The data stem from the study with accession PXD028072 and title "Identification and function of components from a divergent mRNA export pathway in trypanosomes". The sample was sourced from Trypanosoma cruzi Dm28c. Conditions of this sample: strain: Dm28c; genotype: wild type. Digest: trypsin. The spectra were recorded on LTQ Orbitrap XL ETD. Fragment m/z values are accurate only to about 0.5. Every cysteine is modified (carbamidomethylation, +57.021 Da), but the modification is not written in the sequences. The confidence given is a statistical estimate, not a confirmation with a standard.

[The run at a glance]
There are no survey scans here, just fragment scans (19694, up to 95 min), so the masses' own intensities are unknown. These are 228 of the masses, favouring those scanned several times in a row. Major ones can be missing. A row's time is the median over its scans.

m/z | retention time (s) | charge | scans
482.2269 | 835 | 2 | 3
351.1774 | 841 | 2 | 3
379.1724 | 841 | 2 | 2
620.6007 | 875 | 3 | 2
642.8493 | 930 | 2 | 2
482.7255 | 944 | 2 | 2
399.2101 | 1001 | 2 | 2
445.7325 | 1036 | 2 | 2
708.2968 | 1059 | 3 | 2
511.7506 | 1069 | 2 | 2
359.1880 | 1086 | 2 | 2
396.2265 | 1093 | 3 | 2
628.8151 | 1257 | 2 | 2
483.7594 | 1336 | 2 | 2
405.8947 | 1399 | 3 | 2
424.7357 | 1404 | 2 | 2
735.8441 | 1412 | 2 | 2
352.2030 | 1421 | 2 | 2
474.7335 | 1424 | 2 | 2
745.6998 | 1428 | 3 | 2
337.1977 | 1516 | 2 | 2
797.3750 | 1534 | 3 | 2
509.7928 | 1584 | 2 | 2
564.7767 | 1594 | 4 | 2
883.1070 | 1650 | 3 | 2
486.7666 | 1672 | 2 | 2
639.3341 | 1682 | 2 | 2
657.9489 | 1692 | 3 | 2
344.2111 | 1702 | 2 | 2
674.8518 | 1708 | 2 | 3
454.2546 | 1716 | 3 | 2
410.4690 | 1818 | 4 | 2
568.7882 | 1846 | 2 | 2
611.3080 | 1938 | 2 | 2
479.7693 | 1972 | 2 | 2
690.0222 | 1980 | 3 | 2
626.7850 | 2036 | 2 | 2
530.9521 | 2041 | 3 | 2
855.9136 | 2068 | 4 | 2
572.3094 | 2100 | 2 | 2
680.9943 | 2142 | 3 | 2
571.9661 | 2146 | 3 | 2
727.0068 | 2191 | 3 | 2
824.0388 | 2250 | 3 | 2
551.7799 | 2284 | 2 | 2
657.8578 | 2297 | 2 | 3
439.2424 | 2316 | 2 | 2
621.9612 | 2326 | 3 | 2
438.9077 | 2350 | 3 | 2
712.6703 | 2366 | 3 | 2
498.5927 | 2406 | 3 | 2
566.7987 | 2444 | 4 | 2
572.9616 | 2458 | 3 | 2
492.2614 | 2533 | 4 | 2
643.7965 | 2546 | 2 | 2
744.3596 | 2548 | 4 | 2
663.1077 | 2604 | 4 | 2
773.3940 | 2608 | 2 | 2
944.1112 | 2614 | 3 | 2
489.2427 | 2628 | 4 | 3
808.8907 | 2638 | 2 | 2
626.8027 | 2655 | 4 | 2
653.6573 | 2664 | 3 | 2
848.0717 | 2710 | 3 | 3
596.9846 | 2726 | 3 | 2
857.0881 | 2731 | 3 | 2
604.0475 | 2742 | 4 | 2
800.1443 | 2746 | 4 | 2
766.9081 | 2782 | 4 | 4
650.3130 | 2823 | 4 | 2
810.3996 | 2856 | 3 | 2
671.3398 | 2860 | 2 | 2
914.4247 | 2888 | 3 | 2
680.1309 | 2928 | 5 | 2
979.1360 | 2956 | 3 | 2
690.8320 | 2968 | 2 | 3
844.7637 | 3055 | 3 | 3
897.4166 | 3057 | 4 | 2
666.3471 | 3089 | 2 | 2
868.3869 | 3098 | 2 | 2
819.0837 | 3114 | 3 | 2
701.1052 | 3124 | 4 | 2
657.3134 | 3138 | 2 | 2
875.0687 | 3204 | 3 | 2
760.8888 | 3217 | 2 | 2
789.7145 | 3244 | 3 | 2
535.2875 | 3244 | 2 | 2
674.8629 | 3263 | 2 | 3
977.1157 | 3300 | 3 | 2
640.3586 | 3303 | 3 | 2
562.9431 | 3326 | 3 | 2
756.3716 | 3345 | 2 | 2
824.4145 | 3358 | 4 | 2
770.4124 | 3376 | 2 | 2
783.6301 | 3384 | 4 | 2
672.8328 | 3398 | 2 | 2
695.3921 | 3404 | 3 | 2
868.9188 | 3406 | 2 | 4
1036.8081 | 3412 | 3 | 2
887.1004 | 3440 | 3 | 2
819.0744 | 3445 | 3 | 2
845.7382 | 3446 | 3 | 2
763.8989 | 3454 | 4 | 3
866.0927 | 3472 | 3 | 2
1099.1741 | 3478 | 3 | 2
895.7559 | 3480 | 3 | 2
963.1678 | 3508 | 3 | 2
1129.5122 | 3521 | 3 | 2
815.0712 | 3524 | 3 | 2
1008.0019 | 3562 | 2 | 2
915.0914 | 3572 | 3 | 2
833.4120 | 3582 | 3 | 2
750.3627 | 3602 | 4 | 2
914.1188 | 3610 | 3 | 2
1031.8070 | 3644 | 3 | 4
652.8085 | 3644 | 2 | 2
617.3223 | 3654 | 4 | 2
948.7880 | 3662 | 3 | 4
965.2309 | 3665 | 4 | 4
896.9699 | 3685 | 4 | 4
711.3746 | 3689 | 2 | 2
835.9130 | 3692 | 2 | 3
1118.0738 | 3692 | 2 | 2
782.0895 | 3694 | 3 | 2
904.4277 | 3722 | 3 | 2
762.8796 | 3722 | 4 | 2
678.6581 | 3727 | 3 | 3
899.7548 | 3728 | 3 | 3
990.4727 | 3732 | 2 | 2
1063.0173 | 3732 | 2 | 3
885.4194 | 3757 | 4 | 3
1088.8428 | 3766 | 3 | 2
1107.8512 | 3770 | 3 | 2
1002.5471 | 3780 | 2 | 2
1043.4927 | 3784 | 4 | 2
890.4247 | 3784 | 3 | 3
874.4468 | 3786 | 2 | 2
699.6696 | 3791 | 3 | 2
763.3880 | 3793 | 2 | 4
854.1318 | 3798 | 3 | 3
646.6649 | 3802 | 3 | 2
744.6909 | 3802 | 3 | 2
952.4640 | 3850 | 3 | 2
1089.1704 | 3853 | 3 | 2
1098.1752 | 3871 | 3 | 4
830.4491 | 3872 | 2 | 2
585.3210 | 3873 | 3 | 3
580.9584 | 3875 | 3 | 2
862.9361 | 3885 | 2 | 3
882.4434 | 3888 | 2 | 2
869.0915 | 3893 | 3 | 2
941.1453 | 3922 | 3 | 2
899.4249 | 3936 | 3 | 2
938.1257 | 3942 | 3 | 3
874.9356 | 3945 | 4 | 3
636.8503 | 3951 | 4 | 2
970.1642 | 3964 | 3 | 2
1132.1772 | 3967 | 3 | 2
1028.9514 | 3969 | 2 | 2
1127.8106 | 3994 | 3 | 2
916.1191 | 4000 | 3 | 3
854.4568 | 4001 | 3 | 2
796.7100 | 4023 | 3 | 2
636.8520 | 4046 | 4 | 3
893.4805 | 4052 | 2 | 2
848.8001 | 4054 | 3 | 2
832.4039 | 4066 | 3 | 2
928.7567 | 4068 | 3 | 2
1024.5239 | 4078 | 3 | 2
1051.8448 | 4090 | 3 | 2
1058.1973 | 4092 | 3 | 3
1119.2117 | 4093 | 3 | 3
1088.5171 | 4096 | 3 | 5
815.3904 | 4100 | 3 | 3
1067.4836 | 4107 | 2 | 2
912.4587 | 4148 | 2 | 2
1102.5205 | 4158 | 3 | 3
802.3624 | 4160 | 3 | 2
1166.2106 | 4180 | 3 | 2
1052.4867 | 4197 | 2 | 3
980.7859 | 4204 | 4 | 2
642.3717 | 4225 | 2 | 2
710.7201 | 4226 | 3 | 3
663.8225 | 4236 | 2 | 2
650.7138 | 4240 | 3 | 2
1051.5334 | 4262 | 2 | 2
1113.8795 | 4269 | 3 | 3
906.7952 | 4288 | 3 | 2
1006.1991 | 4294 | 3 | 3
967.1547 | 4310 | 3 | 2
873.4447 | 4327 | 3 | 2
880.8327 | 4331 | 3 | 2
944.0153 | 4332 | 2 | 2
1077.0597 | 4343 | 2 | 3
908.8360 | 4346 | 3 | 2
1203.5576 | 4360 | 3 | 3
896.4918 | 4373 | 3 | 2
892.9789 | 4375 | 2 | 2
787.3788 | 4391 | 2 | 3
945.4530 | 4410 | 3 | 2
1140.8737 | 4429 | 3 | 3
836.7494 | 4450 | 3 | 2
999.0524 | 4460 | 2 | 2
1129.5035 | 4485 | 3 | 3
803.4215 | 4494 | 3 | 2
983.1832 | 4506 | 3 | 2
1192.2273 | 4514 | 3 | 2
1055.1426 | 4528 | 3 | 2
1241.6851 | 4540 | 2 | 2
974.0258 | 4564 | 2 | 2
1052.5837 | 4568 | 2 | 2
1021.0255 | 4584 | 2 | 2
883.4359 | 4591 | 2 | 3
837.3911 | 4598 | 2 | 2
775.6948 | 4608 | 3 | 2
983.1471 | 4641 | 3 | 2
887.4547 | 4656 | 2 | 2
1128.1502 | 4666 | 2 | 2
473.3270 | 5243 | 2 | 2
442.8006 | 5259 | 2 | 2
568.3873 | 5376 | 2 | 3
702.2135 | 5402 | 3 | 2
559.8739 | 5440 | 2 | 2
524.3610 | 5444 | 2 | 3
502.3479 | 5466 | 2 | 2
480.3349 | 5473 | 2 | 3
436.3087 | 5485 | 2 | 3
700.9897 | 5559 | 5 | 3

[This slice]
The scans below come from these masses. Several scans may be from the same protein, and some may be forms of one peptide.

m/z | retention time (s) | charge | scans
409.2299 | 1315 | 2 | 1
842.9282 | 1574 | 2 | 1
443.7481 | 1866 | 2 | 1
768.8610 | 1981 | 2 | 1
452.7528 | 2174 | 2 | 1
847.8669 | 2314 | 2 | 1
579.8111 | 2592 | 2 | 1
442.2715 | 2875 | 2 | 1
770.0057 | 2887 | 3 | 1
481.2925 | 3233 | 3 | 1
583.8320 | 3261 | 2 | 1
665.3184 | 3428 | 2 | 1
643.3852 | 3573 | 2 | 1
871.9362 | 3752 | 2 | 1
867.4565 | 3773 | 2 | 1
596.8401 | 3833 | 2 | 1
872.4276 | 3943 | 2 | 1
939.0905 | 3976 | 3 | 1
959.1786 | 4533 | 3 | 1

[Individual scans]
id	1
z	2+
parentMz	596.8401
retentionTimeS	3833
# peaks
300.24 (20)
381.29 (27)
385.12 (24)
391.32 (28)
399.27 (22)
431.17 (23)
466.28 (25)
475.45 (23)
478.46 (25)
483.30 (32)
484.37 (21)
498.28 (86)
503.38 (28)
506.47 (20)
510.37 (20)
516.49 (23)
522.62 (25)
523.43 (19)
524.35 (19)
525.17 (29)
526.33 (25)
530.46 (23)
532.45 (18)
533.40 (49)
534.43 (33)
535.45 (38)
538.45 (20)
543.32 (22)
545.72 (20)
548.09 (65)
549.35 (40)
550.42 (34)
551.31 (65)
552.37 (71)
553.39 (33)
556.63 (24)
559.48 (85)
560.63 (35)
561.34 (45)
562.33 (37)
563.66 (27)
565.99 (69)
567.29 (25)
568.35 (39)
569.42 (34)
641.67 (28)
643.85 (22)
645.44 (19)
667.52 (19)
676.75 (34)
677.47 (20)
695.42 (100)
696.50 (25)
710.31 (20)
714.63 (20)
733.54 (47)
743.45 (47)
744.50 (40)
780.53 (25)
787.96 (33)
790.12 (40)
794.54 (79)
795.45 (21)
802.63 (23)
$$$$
Match: (+26.02)-TATVVFYPLR, probability 0.85
Source protein: 40S ribosomal protein S7 (ECC02_006638, A0A7J6Y0R0)
Peak identities:
300.24	b3
381.29	b4-H2O
385.12	y3
399.27	b4
498.28	b5
533.40	y9++
548.09	y4
645.44	b6
695.42	y5
696.50	y5 iso1
794.54	y6
795.45	y6 iso1

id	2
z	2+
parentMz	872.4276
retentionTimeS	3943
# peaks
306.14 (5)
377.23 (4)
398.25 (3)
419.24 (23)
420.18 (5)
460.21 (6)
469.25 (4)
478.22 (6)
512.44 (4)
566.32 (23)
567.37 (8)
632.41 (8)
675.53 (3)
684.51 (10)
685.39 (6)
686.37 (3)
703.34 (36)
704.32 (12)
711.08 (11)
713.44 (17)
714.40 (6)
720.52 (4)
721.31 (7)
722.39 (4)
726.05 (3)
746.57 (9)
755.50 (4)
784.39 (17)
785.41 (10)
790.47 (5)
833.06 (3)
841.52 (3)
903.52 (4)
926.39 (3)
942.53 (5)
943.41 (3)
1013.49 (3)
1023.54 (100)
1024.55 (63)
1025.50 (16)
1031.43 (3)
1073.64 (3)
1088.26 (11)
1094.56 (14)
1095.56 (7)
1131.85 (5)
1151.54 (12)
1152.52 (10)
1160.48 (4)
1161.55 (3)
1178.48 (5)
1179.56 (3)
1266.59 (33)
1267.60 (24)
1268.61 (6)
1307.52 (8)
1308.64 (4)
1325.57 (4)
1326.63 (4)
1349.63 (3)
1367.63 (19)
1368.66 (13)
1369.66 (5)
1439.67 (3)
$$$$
Match: YAAATN(+0.98)GAPAAAFFPFR, probability 0.98
Source protein: Putative membrane-bound acid phosphatase (C4B63_330g9, A0A2V2UGN8)
Peak identities:
306.14	b3
377.23	b4
419.24	y3
420.18	y3 iso1
460.21	b5-H2O
478.22	b5
512.44	y9++
566.32	y4
567.37	y4 iso1
684.51	y13++
703.34	b8-H2O
711.08	y14-H2O++
713.44	y5
714.40	y5 iso1
721.31	b8
722.39	b8 iso1
746.57	y15-H2O++
755.50	y15++
784.39	y6
785.41	y6 iso1
926.39	y8
942.53	b11-H2O
1013.49	b12-H2O
1023.54	y9
1024.55	y9 iso1
1031.43	b12
1094.56	y10
1095.56	y10 iso1
1151.54	y11
1152.52	y11 iso1
1160.48	b13-H2O
1178.48	b13
1179.56	b13 iso1
1266.59	y12
1267.60	y12 iso1
1307.52	b14-H2O
1325.57	b14
1326.63	b14 iso1
1349.63	y13-H2O
1367.63	y13
1368.66	y13 iso1

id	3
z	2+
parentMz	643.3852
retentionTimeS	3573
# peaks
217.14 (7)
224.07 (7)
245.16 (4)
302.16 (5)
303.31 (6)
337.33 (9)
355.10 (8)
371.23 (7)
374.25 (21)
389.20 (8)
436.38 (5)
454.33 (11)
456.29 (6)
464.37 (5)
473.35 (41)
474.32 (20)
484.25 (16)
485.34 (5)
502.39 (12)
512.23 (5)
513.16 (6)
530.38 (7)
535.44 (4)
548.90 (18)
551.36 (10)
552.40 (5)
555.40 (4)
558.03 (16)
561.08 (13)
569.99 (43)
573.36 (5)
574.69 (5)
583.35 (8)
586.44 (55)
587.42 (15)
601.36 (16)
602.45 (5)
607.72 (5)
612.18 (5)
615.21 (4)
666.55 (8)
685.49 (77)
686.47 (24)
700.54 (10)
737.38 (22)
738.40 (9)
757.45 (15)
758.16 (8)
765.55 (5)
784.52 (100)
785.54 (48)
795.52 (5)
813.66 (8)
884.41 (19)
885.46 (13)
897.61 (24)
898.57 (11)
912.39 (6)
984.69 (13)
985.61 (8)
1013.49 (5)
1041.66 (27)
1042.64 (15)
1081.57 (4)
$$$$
Match: FPGSIVVLVAQR, probability 0.99
Source protein: 40S ribosomal protein S7 (ECC02_006638, A0A7J6Y0R0)
Peak identities:
217.14	a2
245.16	b2
302.16	b3
303.31	y2
371.23	b4-H2O
374.25	y3
389.20	b4
456.29	y4-NH3
473.35	y4
484.25	b5-H2O
485.34	b5-H2O iso1
502.39	b5
561.08	y11-H2O++
569.99	y11++
573.36	a6
583.35	b6-H2O
586.44	y5
587.42	y5 iso1
601.36	b6
602.45	b6 iso1
685.49	y6
686.47	y6 iso1
700.54	b7
784.52	y7
785.54	y7 iso1
795.52	b8-H2O
813.66	b8
897.61	y8
898.57	y8 iso1
984.69	y9
985.61	y9 iso1
1041.66	y10
1042.64	y10 iso1

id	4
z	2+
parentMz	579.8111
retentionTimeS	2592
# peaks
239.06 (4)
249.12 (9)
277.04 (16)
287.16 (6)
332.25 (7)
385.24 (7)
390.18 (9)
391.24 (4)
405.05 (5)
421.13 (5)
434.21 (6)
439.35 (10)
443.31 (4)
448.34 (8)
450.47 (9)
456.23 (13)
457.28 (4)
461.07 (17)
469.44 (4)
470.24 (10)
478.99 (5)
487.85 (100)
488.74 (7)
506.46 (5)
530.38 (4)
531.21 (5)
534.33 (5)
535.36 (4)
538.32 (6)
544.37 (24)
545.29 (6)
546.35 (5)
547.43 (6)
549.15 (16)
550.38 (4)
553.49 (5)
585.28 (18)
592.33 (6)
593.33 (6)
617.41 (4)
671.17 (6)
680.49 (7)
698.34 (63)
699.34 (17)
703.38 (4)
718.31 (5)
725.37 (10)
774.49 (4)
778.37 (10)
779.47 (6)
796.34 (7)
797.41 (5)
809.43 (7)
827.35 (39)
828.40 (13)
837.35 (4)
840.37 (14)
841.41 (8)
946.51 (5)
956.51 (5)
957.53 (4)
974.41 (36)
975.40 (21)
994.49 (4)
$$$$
Match: ALFELEATHK, probability 0.99
Source protein: 40S ribosomal protein S7 (ECC02_006638, A0A7J6Y0R0)
Peak identities:
332.25	b3
385.24	y3
456.23	y4
457.28	y4 iso1
461.07	b4
487.85	y8++
544.37	y9++
585.28	y5
698.34	y6
699.34	y6 iso1
703.38	b6
774.49	b7
809.43	y7-H2O
827.35	y7
828.40	y7 iso1
956.51	y8-H2O
957.53	y8-H2O iso1
974.41	y8
975.40	y8 iso1
994.49	b9-H2O

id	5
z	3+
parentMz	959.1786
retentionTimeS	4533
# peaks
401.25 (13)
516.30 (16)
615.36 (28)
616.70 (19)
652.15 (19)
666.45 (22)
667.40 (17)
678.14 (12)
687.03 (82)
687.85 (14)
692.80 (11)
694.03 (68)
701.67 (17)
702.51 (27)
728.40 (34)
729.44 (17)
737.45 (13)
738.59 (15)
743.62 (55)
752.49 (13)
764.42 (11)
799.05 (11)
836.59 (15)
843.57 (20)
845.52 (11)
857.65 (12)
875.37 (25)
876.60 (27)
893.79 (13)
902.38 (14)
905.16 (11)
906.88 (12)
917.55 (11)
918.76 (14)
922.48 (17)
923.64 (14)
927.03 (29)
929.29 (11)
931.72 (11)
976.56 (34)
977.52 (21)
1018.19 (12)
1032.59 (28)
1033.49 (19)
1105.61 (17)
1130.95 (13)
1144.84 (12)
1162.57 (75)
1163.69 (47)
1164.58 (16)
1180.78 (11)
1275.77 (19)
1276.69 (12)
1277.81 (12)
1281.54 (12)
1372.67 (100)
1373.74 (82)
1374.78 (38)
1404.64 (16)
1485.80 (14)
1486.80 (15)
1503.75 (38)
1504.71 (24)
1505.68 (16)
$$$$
Match: VPIQTALGHDPSDATPLGETFLVDLLR, probability 0.99
Source protein: Putative membrane-bound acid phosphatase (C4B63_330g9, A0A2V2UGN8)
Peak identities:
401.25	y3
516.30	y4
615.36	y5
666.45	b13++
687.03	y12++
728.40	y6
729.44	y6 iso1
737.45	y13++
743.62	b15-H2O++
752.49	b15++ or a8
857.65	b17++
875.37	y7
917.55	b9
922.48	y17++
976.56	y8
977.52	y8 iso1
1032.59	b10
1033.49	b10 iso1
1105.61	y9
1130.95	b22++
1162.57	y10
1163.69	y10 iso1
1180.78	b23++
1275.77	y11
1276.69	y11 iso1
1372.67	y12
1373.74	y12 iso1
1503.75	b15
1504.71	b15 iso1

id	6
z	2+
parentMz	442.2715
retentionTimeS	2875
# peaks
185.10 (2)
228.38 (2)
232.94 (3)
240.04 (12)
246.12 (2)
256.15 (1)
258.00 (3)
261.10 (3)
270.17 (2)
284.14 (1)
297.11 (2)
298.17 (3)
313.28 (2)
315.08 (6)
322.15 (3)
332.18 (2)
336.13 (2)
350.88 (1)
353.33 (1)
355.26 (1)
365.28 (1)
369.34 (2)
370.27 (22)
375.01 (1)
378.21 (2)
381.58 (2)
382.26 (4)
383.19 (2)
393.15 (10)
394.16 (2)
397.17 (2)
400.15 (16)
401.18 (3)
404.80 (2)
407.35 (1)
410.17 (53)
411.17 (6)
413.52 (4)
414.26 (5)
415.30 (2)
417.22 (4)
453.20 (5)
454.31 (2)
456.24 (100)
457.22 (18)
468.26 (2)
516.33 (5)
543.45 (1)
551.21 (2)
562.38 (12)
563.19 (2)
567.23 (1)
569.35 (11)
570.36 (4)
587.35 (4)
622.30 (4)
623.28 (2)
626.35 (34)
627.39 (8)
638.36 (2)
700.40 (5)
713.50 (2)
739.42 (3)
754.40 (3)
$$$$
Match: GSLGLPLAR, probability 0.99
Source protein: Putative membrane-bound acid phosphatase (C4B63_330g9, A0A2V2UGN8)
Peak identities:
240.04	b3-H2O
246.12	y2
258.00	b3
297.11	b4-H2O
315.08	b4
370.27	y7++
400.15	a5
410.17	b5-H2O
411.17	b5-H2O iso1
456.24	y4
457.22	y4 iso1
569.35	y5
570.36	y5 iso1
626.35	y6
627.39	y6 iso1
739.42	y7

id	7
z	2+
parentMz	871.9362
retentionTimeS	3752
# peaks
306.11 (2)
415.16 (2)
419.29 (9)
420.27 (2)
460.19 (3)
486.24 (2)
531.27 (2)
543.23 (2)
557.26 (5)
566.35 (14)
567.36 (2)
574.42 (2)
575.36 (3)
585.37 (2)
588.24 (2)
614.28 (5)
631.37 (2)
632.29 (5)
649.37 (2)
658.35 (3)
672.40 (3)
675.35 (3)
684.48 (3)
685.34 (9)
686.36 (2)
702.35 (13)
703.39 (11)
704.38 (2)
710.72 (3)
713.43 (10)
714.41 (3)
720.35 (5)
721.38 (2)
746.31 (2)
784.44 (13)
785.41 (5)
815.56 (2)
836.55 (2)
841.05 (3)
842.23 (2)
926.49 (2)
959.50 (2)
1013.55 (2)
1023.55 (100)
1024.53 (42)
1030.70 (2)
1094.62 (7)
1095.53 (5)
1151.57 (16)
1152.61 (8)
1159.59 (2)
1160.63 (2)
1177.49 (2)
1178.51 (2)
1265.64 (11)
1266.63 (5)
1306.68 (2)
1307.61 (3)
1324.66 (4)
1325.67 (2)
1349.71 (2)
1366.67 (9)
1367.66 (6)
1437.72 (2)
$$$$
Against scan 2, this peptide measures about 0.98 Da lighter. Shared peaks include scan 2's b3, y3, y4, y5, y6, y9, y10 and y11.
Match: YAAATNGAPAAAFFPFR, probability 0.99
Source protein: Putative membrane-bound acid phosphatase (C4B63_330g9, A0A2V2UGN8)
Peak identities:
306.11	b3
419.29	y3
420.27	y3 iso1
460.19	b5-H2O
566.35	y4
567.36	y4 iso1
575.36	b6-NH3
631.37	b7-H2O
632.29	b7-NH3
702.35	b8-H2O
713.43	y5
714.41	y5 iso1
720.35	b8
721.38	b8 iso1
784.44	y6
785.41	y6 iso1
959.50	b11
1023.55	y9
1024.53	y9 iso1
1094.62	y10
1095.53	y10 iso1
1151.57	y11
1152.61	y11 iso1
1159.59	b13-H2O
1160.63	b13-NH3
1177.49	b13
1178.51	b13 iso1
1265.64	y12
1266.63	y12 iso1
1306.68	b14-H2O
1307.61	b14-NH3
1324.66	b14
1325.67	b14 iso1
1366.67	y13
1367.66	y13 iso1

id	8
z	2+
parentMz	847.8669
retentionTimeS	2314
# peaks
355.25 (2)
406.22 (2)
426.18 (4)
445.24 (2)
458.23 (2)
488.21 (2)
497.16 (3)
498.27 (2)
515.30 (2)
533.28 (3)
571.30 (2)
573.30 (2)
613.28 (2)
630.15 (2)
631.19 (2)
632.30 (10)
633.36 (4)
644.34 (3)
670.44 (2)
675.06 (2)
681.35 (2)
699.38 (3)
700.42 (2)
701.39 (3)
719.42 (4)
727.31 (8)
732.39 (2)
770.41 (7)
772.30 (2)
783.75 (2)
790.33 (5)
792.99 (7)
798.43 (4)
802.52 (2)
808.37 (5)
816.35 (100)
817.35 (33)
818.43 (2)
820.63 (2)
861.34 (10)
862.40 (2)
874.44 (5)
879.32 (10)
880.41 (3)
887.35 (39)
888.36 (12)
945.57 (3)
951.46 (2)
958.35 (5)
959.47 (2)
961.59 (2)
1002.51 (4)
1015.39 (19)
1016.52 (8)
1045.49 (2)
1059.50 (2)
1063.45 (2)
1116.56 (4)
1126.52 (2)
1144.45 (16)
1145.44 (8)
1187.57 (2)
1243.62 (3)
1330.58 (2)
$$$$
Match: FGCSVEGAAPSPECAR, probability 0.99
Source protein: Putative membrane-bound acid phosphatase (C4B63_330g9, A0A2V2UGN8)
Peak identities:
406.22	y3
533.28	b5-H2O
632.30	y5
633.36	y5 iso1
790.33	b8-H2O
808.37	b8
816.35	y7
817.35	y7 iso1
861.34	b9-H2O
862.40	b9-H2O iso1
879.32	b9
880.41	b9 iso1
887.35	y8
888.36	y8 iso1
1015.39	y10
1016.52	y10 iso1
1045.49	b11-H2O
1063.45	b11
1144.45	y11
1145.44	y11 iso1
1243.62	y12
1330.58	y13

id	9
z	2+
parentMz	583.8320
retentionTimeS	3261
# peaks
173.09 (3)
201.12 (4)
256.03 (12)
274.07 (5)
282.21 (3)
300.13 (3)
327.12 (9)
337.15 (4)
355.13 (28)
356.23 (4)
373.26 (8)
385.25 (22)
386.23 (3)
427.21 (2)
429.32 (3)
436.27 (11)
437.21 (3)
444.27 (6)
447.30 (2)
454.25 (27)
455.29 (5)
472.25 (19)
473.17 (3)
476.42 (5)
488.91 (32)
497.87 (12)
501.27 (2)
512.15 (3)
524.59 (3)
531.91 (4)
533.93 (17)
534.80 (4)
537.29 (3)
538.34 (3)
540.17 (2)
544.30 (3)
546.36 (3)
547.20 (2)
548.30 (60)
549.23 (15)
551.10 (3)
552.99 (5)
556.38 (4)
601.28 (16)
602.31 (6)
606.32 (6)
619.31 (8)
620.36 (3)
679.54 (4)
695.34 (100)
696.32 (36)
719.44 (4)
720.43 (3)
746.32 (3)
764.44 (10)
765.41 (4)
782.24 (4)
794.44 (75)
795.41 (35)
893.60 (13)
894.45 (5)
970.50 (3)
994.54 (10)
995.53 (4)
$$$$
Relative to scan 1, the neutral mass is about 26.02 Da lighter. The peaks in common include scan 1's y3, y4, y5 and y6. Shifted by that mass: scan 1's b3 to 274.07, b4 to 373.26, b5 to 472.25, b6 to 619.31.
Match: TATVVFYPLR, probability 0.99
Source protein: 40S ribosomal protein S7 (ECC02_006638, A0A7J6Y0R0)
Peak identities:
173.09	b2
256.03	b3-H2O
274.07	b3
355.13	b4-H2O
356.23	b4-H2O iso1
373.26	b4
385.25	y3
386.23	y3 iso1
444.27	a5
447.30	y7++
454.25	b5-H2O
455.29	b5-H2O iso1
472.25	b5
473.17	b5 iso1
488.91	y8-H2O++
497.87	y8++
548.30	y4
549.23	y4 iso1
601.28	b6-H2O
602.31	b6-H2O iso1
619.31	b6
620.36	b6 iso1
695.34	y5
696.32	y5 iso1
764.44	b7-H2O
765.41	b7-H2O iso1
794.44	y6
795.41	y6 iso1
893.60	y7
894.45	y7 iso1
994.54	y8
995.53	y8 iso1

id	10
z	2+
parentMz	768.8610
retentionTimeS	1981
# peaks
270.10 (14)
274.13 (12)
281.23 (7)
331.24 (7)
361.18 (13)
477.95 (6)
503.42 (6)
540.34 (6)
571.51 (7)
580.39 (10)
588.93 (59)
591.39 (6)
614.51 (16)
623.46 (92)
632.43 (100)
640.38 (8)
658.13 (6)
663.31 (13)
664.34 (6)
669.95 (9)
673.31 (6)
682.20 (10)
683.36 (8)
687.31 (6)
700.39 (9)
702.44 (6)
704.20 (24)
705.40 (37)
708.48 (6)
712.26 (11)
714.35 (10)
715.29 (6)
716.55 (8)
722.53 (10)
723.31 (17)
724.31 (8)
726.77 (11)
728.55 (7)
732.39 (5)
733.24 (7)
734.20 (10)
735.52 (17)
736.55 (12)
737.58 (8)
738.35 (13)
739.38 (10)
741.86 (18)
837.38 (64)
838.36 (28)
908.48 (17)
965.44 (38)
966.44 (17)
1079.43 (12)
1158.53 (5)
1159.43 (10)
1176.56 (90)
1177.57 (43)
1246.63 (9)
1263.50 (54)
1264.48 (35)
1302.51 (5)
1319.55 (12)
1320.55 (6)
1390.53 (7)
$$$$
Match: LCSPNGASSCTAIAK, probability 0.99
Source protein: Putative membrane-bound acid phosphatase (C4B63_330g9, A0A2V2UGN8)
Peak identities:
274.13	b2
331.24	y3
361.18	b3
503.42	y5
540.34	y11++
588.93	y12++
623.46	y13-H2O++
632.43	y13++
663.31	y6
664.34	y6 iso1
682.20	b7-H2O
700.39	b7
712.26	y14++
732.39	y7-H2O
733.24	y7-NH3
837.38	y8
838.36	y8 iso1
908.48	y9
965.44	y10
966.44	y10 iso1
1079.43	y11
1158.53	y12-H2O
1159.43	y12-NH3
1176.56	y12
1177.57	y12 iso1
1246.63	y13-NH3
1263.50	y13
1264.48	y13 iso1
1302.51	b13-NH3
1319.55	b13
1320.55	b13 iso1
1390.53	b14

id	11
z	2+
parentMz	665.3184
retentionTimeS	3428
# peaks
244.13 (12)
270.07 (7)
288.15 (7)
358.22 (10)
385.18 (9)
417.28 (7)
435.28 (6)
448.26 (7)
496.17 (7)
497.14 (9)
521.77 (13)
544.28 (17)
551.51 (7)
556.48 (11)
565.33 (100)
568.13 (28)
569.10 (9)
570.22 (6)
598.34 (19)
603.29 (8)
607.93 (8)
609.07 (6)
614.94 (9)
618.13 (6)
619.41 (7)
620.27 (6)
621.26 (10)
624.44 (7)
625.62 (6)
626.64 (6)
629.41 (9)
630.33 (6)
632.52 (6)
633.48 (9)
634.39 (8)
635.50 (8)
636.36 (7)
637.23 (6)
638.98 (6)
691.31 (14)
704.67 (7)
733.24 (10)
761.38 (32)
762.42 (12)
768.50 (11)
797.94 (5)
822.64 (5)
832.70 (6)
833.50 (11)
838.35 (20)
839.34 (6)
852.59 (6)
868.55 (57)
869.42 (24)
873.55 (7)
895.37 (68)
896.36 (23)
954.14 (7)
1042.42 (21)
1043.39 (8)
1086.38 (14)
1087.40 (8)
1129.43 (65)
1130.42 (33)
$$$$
Match: TVSFGFM(+15.99)WNPK, probability 0.99
Source protein: 40S ribosomal protein S7 (ECC02_006638, A0A7J6Y0R0)
Peak identities:
244.13	y2
270.07	b3-H2O
288.15	b3
358.22	y3
417.28	b4-H2O
435.28	b4
448.26	y7++
521.77	y8++
544.28	y4
565.33	y9++
614.94	y10++
621.26	b6-H2O
691.31	y5
838.35	y6
839.34	y6 iso1
895.37	y7
896.36	y7 iso1
1042.42	y8
1043.39	y8 iso1
1086.38	b9
1087.40	b9 iso1
1129.43	y9
1130.42	y9 iso1

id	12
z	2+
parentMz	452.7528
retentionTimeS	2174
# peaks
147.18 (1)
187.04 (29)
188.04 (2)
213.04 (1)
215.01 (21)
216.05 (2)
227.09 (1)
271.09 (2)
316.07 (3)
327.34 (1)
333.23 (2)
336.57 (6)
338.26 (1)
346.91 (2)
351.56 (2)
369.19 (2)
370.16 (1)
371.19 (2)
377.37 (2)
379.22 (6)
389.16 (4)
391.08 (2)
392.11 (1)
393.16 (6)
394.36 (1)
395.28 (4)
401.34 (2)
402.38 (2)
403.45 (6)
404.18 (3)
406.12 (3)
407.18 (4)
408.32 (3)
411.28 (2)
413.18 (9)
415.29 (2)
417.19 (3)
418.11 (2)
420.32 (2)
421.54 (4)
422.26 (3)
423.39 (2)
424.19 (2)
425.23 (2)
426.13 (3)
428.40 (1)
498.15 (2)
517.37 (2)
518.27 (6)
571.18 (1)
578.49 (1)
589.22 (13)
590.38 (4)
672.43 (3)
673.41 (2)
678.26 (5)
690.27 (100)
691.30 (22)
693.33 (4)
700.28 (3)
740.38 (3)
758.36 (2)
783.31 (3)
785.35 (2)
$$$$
Match: TLTAELEK, probability 0.99
Source protein: 40S ribosomal protein S7 (ECC02_006638, A0A7J6Y0R0)
Peak identities:
187.04	a2
215.01	b2
316.07	b3
389.16	y3
518.27	y4
589.22	y5
590.38	y5 iso1
690.27	y6
691.30	y6 iso1
740.38	b7-H2O
758.36	b7

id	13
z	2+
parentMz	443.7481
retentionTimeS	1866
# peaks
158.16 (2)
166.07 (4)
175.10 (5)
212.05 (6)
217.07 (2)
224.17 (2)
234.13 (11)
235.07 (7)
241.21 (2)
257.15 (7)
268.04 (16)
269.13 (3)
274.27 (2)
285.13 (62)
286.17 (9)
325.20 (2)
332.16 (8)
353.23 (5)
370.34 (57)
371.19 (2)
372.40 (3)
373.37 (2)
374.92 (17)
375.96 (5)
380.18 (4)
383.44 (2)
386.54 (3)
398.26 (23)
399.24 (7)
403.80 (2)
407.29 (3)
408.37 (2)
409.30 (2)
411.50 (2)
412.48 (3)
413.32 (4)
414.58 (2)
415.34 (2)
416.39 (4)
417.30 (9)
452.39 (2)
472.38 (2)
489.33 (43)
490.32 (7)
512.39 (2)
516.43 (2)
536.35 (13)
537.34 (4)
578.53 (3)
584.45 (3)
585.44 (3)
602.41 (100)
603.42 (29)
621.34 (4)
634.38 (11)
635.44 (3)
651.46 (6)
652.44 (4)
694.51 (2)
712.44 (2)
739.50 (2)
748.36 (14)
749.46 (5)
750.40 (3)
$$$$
Match: FHINTVR, probability 0.99
Source protein: 40S ribosomal protein S7 (ECC02_006638, A0A7J6Y0R0)
Peak identities:
175.10	y1
274.27	y2
285.13	b2
370.34	a3 or y6++
380.18	b3-H2O
398.26	b3
399.24	b3 iso1
489.33	y4
490.32	y4 iso1
512.39	b4
584.45	y5-H2O
602.41	y5
603.42	y5 iso1
712.44	b6

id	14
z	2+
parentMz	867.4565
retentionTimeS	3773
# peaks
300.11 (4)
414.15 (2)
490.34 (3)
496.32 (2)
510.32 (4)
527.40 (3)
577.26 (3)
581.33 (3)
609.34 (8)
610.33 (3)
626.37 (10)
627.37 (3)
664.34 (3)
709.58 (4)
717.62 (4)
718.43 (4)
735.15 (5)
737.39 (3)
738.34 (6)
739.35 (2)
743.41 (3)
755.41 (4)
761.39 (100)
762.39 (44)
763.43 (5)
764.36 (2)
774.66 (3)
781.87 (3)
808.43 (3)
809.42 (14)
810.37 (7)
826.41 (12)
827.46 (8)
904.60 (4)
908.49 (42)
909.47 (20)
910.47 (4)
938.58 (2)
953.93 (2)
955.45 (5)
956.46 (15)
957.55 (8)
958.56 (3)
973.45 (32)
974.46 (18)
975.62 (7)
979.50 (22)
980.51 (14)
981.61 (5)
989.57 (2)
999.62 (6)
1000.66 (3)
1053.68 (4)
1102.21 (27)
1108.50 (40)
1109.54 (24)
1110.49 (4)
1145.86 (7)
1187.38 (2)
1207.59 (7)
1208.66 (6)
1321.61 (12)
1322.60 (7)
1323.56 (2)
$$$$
Match: DALLNVEAFPSSTITR, probability 0.99
Source protein: Putative membrane-bound acid phosphatase (C4B63_330g9, A0A2V2UGN8)
Peak identities:
300.11	b3
510.32	b5-NH3
527.40	b5
577.26	y5
609.34	b6-NH3
610.33	b6-NH3 iso1
626.37	b6
627.37	b6 iso1
664.34	y6
737.39	b7-H2O
738.34	b7-NH3
739.35	b7-NH3 iso1
743.41	y7-H2O
755.41	b7
761.39	y7
762.39	y7 iso1
808.43	b8-H2O
809.42	b8-NH3
810.37	b8-NH3 iso1
826.41	b8
827.46	b8 iso1
908.49	y8
909.47	y8 iso1
955.45	b9-H2O
956.46	b9-NH3
957.55	b9-NH3 iso1
973.45	b9
974.46	b9 iso1
979.50	y9
980.51	y9 iso1
1108.50	y10
1109.54	y10 iso1
1207.59	y11
1208.66	y11 iso1
1321.61	y12
1322.60	y12 iso1

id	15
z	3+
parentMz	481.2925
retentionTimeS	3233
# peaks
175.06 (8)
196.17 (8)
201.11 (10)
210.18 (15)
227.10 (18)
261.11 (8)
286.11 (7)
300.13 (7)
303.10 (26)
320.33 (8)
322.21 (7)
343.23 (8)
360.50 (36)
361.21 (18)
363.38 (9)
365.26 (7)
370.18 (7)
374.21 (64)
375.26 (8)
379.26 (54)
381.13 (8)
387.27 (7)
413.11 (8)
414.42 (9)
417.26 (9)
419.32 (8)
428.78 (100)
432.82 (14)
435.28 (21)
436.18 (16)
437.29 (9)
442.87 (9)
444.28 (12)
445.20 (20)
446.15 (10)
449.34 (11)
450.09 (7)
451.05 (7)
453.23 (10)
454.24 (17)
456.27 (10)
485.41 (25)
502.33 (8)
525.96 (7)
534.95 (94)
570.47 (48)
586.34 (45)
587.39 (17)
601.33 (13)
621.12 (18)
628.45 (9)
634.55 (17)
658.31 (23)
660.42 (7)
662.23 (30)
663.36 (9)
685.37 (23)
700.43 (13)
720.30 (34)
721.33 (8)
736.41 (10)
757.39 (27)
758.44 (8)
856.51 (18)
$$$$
Relative to scan 3, this peptide measures about 156.10 Da heavier. Recurring here: that scan's y2, y3, y5 and y6. Moved by the same mass: scan 3's b5 to 658.31 (b6 here), b6 to 757.39 (b7 here), b7 to 856.51 (b8 here).
Match: RFPGSIVVLVAQR, probability 0.99
Source protein: 40S ribosomal protein S7 (ECC02_006638, A0A7J6Y0R0)
Peak identities:
175.06	y1
201.11	b3++
303.10	y2
343.23	y6++
370.18	b7-H2O++
374.21	y3
375.26	y3 iso1
379.26	b7++
428.78	b8++
449.34	y8++
456.27	y4-NH3
485.41	b9++
525.96	b10-H2O++
534.95	b10++
570.47	b11++
586.34	y5
587.39	y5 iso1
634.55	b12++ or y12-H2O++
658.31	b6
685.37	y6
757.39	b7
758.44	b7 iso1
856.51	b8

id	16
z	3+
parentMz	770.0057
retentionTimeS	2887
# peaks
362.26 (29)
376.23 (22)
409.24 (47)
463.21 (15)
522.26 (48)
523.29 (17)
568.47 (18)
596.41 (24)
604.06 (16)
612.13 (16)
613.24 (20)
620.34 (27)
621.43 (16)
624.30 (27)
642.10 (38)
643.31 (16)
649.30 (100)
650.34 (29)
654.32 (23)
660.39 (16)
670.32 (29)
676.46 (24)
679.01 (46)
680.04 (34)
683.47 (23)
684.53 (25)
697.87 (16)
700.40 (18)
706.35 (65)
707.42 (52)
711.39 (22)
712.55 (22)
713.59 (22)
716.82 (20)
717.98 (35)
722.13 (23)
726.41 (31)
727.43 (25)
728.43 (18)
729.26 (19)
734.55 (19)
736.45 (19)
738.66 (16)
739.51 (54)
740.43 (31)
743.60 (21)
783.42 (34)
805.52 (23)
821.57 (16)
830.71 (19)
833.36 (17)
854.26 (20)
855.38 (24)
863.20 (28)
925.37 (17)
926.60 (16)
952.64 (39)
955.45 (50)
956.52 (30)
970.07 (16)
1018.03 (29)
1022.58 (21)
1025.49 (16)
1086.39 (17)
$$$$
Match: FVESSSGTSAAGAACYLDEETR, probability 0.60
Source protein: Putative membrane-bound acid phosphatase (C4B63_330g9, A0A2V2UGN8), if the peptide is right
Peak identities:
376.23	b3
463.21	b4
649.30	y5
650.34	y5 iso1
830.71	b17++
925.37	y7
952.64	b19++

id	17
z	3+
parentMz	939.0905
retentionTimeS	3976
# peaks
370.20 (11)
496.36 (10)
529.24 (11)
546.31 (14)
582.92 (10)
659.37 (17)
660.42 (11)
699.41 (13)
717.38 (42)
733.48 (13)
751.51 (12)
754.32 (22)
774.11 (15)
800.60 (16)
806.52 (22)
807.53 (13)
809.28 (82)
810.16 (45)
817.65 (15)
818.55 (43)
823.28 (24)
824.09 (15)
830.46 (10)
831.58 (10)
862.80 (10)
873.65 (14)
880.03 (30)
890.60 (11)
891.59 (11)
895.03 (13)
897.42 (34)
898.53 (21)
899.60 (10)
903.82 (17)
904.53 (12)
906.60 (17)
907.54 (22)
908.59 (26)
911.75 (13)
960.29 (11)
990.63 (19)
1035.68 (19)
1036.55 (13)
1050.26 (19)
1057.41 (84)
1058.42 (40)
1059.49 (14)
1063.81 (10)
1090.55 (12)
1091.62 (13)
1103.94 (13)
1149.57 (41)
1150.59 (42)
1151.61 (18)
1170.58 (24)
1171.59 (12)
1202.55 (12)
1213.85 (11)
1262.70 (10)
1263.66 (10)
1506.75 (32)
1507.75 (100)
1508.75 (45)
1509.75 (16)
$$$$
Match: CLSAADVPTDATTADGVICPFDDFTR, probability 0.60
Source protein: Putative membrane-bound acid phosphatase (C4B63_330g9, A0A2V2UGN8), if the peptide is right
Peak identities:
529.24	y8++
699.41	b7-H2O
717.38	b7
774.11	b16++
800.60	y6
823.28	b17++
880.03	b18++
897.42	y7
898.53	y7 iso1
960.29	b19++
1050.26	y19++
1057.41	y8
1058.42	y8 iso1
1170.58	y9
1171.59	y9 iso1
1202.55	b12

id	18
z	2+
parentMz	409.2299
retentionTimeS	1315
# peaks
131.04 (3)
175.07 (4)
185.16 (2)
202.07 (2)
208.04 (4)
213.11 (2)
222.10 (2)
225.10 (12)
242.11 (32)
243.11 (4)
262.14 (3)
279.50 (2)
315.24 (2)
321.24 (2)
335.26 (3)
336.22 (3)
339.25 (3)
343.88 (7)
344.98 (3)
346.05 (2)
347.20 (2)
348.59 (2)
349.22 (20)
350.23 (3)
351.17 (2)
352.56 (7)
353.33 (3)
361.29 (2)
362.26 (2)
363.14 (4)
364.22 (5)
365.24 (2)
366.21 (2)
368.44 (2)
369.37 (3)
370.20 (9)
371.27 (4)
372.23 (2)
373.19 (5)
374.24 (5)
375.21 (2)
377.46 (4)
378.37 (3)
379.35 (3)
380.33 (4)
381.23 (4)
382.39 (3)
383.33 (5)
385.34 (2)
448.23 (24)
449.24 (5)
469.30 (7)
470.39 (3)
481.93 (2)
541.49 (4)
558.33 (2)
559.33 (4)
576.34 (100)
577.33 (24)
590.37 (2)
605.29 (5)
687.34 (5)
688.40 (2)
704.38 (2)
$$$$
Match: LQQVSSR, probability 0.99
Source protein: 40S ribosomal protein S7 (ECC02_006638, A0A7J6Y0R0)
Peak identities:
175.07	y1
225.10	b2-NH3
242.11	b2
262.14	y2
349.22	y3
350.23	y3 iso1
370.20	b3
448.23	y4
449.24	y4 iso1
469.30	b4
470.39	b4 iso1
558.33	y5-H2O
576.34	y5
577.33	y5 iso1
687.34	y6-NH3
688.40	y6-NH3 iso1

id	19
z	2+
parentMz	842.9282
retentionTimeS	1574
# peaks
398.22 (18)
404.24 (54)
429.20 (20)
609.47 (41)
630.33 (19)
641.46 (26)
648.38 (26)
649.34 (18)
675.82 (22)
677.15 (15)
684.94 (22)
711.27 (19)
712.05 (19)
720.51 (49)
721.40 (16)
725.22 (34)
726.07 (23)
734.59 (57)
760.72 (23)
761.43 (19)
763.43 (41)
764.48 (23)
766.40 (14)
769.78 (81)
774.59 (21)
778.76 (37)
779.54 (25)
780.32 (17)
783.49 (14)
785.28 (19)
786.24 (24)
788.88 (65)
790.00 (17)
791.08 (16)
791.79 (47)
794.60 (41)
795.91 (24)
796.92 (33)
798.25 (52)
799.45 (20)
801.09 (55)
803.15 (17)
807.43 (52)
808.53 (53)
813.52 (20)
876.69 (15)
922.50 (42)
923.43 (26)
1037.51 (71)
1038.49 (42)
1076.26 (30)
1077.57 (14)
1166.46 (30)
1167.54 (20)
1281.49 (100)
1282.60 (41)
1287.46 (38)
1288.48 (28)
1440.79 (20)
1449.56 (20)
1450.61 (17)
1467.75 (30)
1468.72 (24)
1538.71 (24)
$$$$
Match: LKRPNPSEDEDSVAK, probability 0.99
Source protein: 40S ribosomal protein S7 (ECC02_006638, A0A7J6Y0R0)
Peak identities:
398.22	b3
404.24	y4
609.47	b5
630.33	y6-H2O
641.46	b11++
648.38	y6
684.94	b12++
734.59	b13++
763.43	y7
764.48	y7 iso1
922.50	b8
923.43	b8 iso1
1037.51	b9
1038.49	b9 iso1
1076.26	y10
1166.46	b10
1167.54	b10 iso1
1281.49	b11
1282.60	b11 iso1
1287.46	y12
1288.48	y12 iso1
1449.56	b13-H2O
1450.61	b13-H2O iso1
1467.75	b13
1468.72	b13 iso1
1538.71	b14

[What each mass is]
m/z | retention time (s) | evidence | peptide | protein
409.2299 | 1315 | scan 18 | LQQVSSR | 40S ribosomal protein S7 (A0A7J6Y0R0)
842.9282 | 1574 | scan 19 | LKRPNPSEDEDSVAK | 40S ribosomal protein S7 (A0A7J6Y0R0)
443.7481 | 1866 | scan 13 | FHINTVR | 40S ribosomal protein S7 (A0A7J6Y0R0)
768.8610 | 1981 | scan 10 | LCSPNGASSCTAIAK | Putative membrane-bound acid phosphatase (A0A2V2UGN8)
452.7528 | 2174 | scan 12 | TLTAELEK | 40S ribosomal protein S7 (A0A7J6Y0R0)
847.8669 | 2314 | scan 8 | FGCSVEGAAPSPECAR | Putative membrane-bound acid phosphatase (A0A2V2UGN8)
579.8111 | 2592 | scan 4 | ALFELEATHK | 40S ribosomal protein S7 (A0A7J6Y0R0)
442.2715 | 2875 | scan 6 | GSLGLPLAR | Putative membrane-bound acid phosphatase (A0A2V2UGN8)
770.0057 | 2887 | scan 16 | FVESSSGTSAAGAACYLDEETR (uncertain) | Putative membrane-bound acid phosphatase (A0A2V2UGN8), if the peptide is right
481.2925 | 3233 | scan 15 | RFPGSIVVLVAQR | 40S ribosomal protein S7 (A0A7J6Y0R0)
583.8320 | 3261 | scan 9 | TATVVFYPLR | 40S ribosomal protein S7 (A0A7J6Y0R0)
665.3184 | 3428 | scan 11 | TVSFGFM(+15.99)WNPK | 40S ribosomal protein S7 (A0A7J6Y0R0)
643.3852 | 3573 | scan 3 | FPGSIVVLVAQR | 40S ribosomal protein S7 (A0A7J6Y0R0)
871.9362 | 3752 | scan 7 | YAAATNGAPAAAFFPFR | Putative membrane-bound acid phosphatase (A0A2V2UGN8)
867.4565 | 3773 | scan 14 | DALLNVEAFPSSTITR | Putative membrane-bound acid phosphatase (A0A2V2UGN8)
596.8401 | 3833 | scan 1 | (+26.02)-TATVVFYPLR | 40S ribosomal protein S7 (A0A7J6Y0R0)
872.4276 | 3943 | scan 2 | YAAATN(+0.98)GAPAAAFFPFR | Putative membrane-bound acid phosphatase (A0A2V2UGN8)
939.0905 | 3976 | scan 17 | CLSAADVPTDATTADGVICPFDDFTR (uncertain) | Putative membrane-bound acid phosphatase (A0A2V2UGN8), if the peptide is right
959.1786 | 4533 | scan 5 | VPIQTALGHDPSDATPLGETFLVDLLR | Putative membrane-bound acid phosphatase (A0A2V2UGN8)

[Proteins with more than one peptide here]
- Scans 1, 3, 4, 9, 11, 12, 13, 15, 18 and 19: 9 peptides of 40S ribosomal protein S7 (ECC02_006638, A0A7J6Y0R0). These scans cover residues 99-123, 132-138, 148-157, 168-188 and 271-288 of its 288 residues.
- Scans 2, 5, 6, 7, 8, 10 and 14: 6 peptides of Putative membrane-bound acid phosphatase (C4B63_330g9, A0A2V2UGN8). These scans cover residues 52-66, 146-161, 264-272, 302-328, 341-357 and 408-423 of its 503 residues. Scans 16 and 17 may belong here too.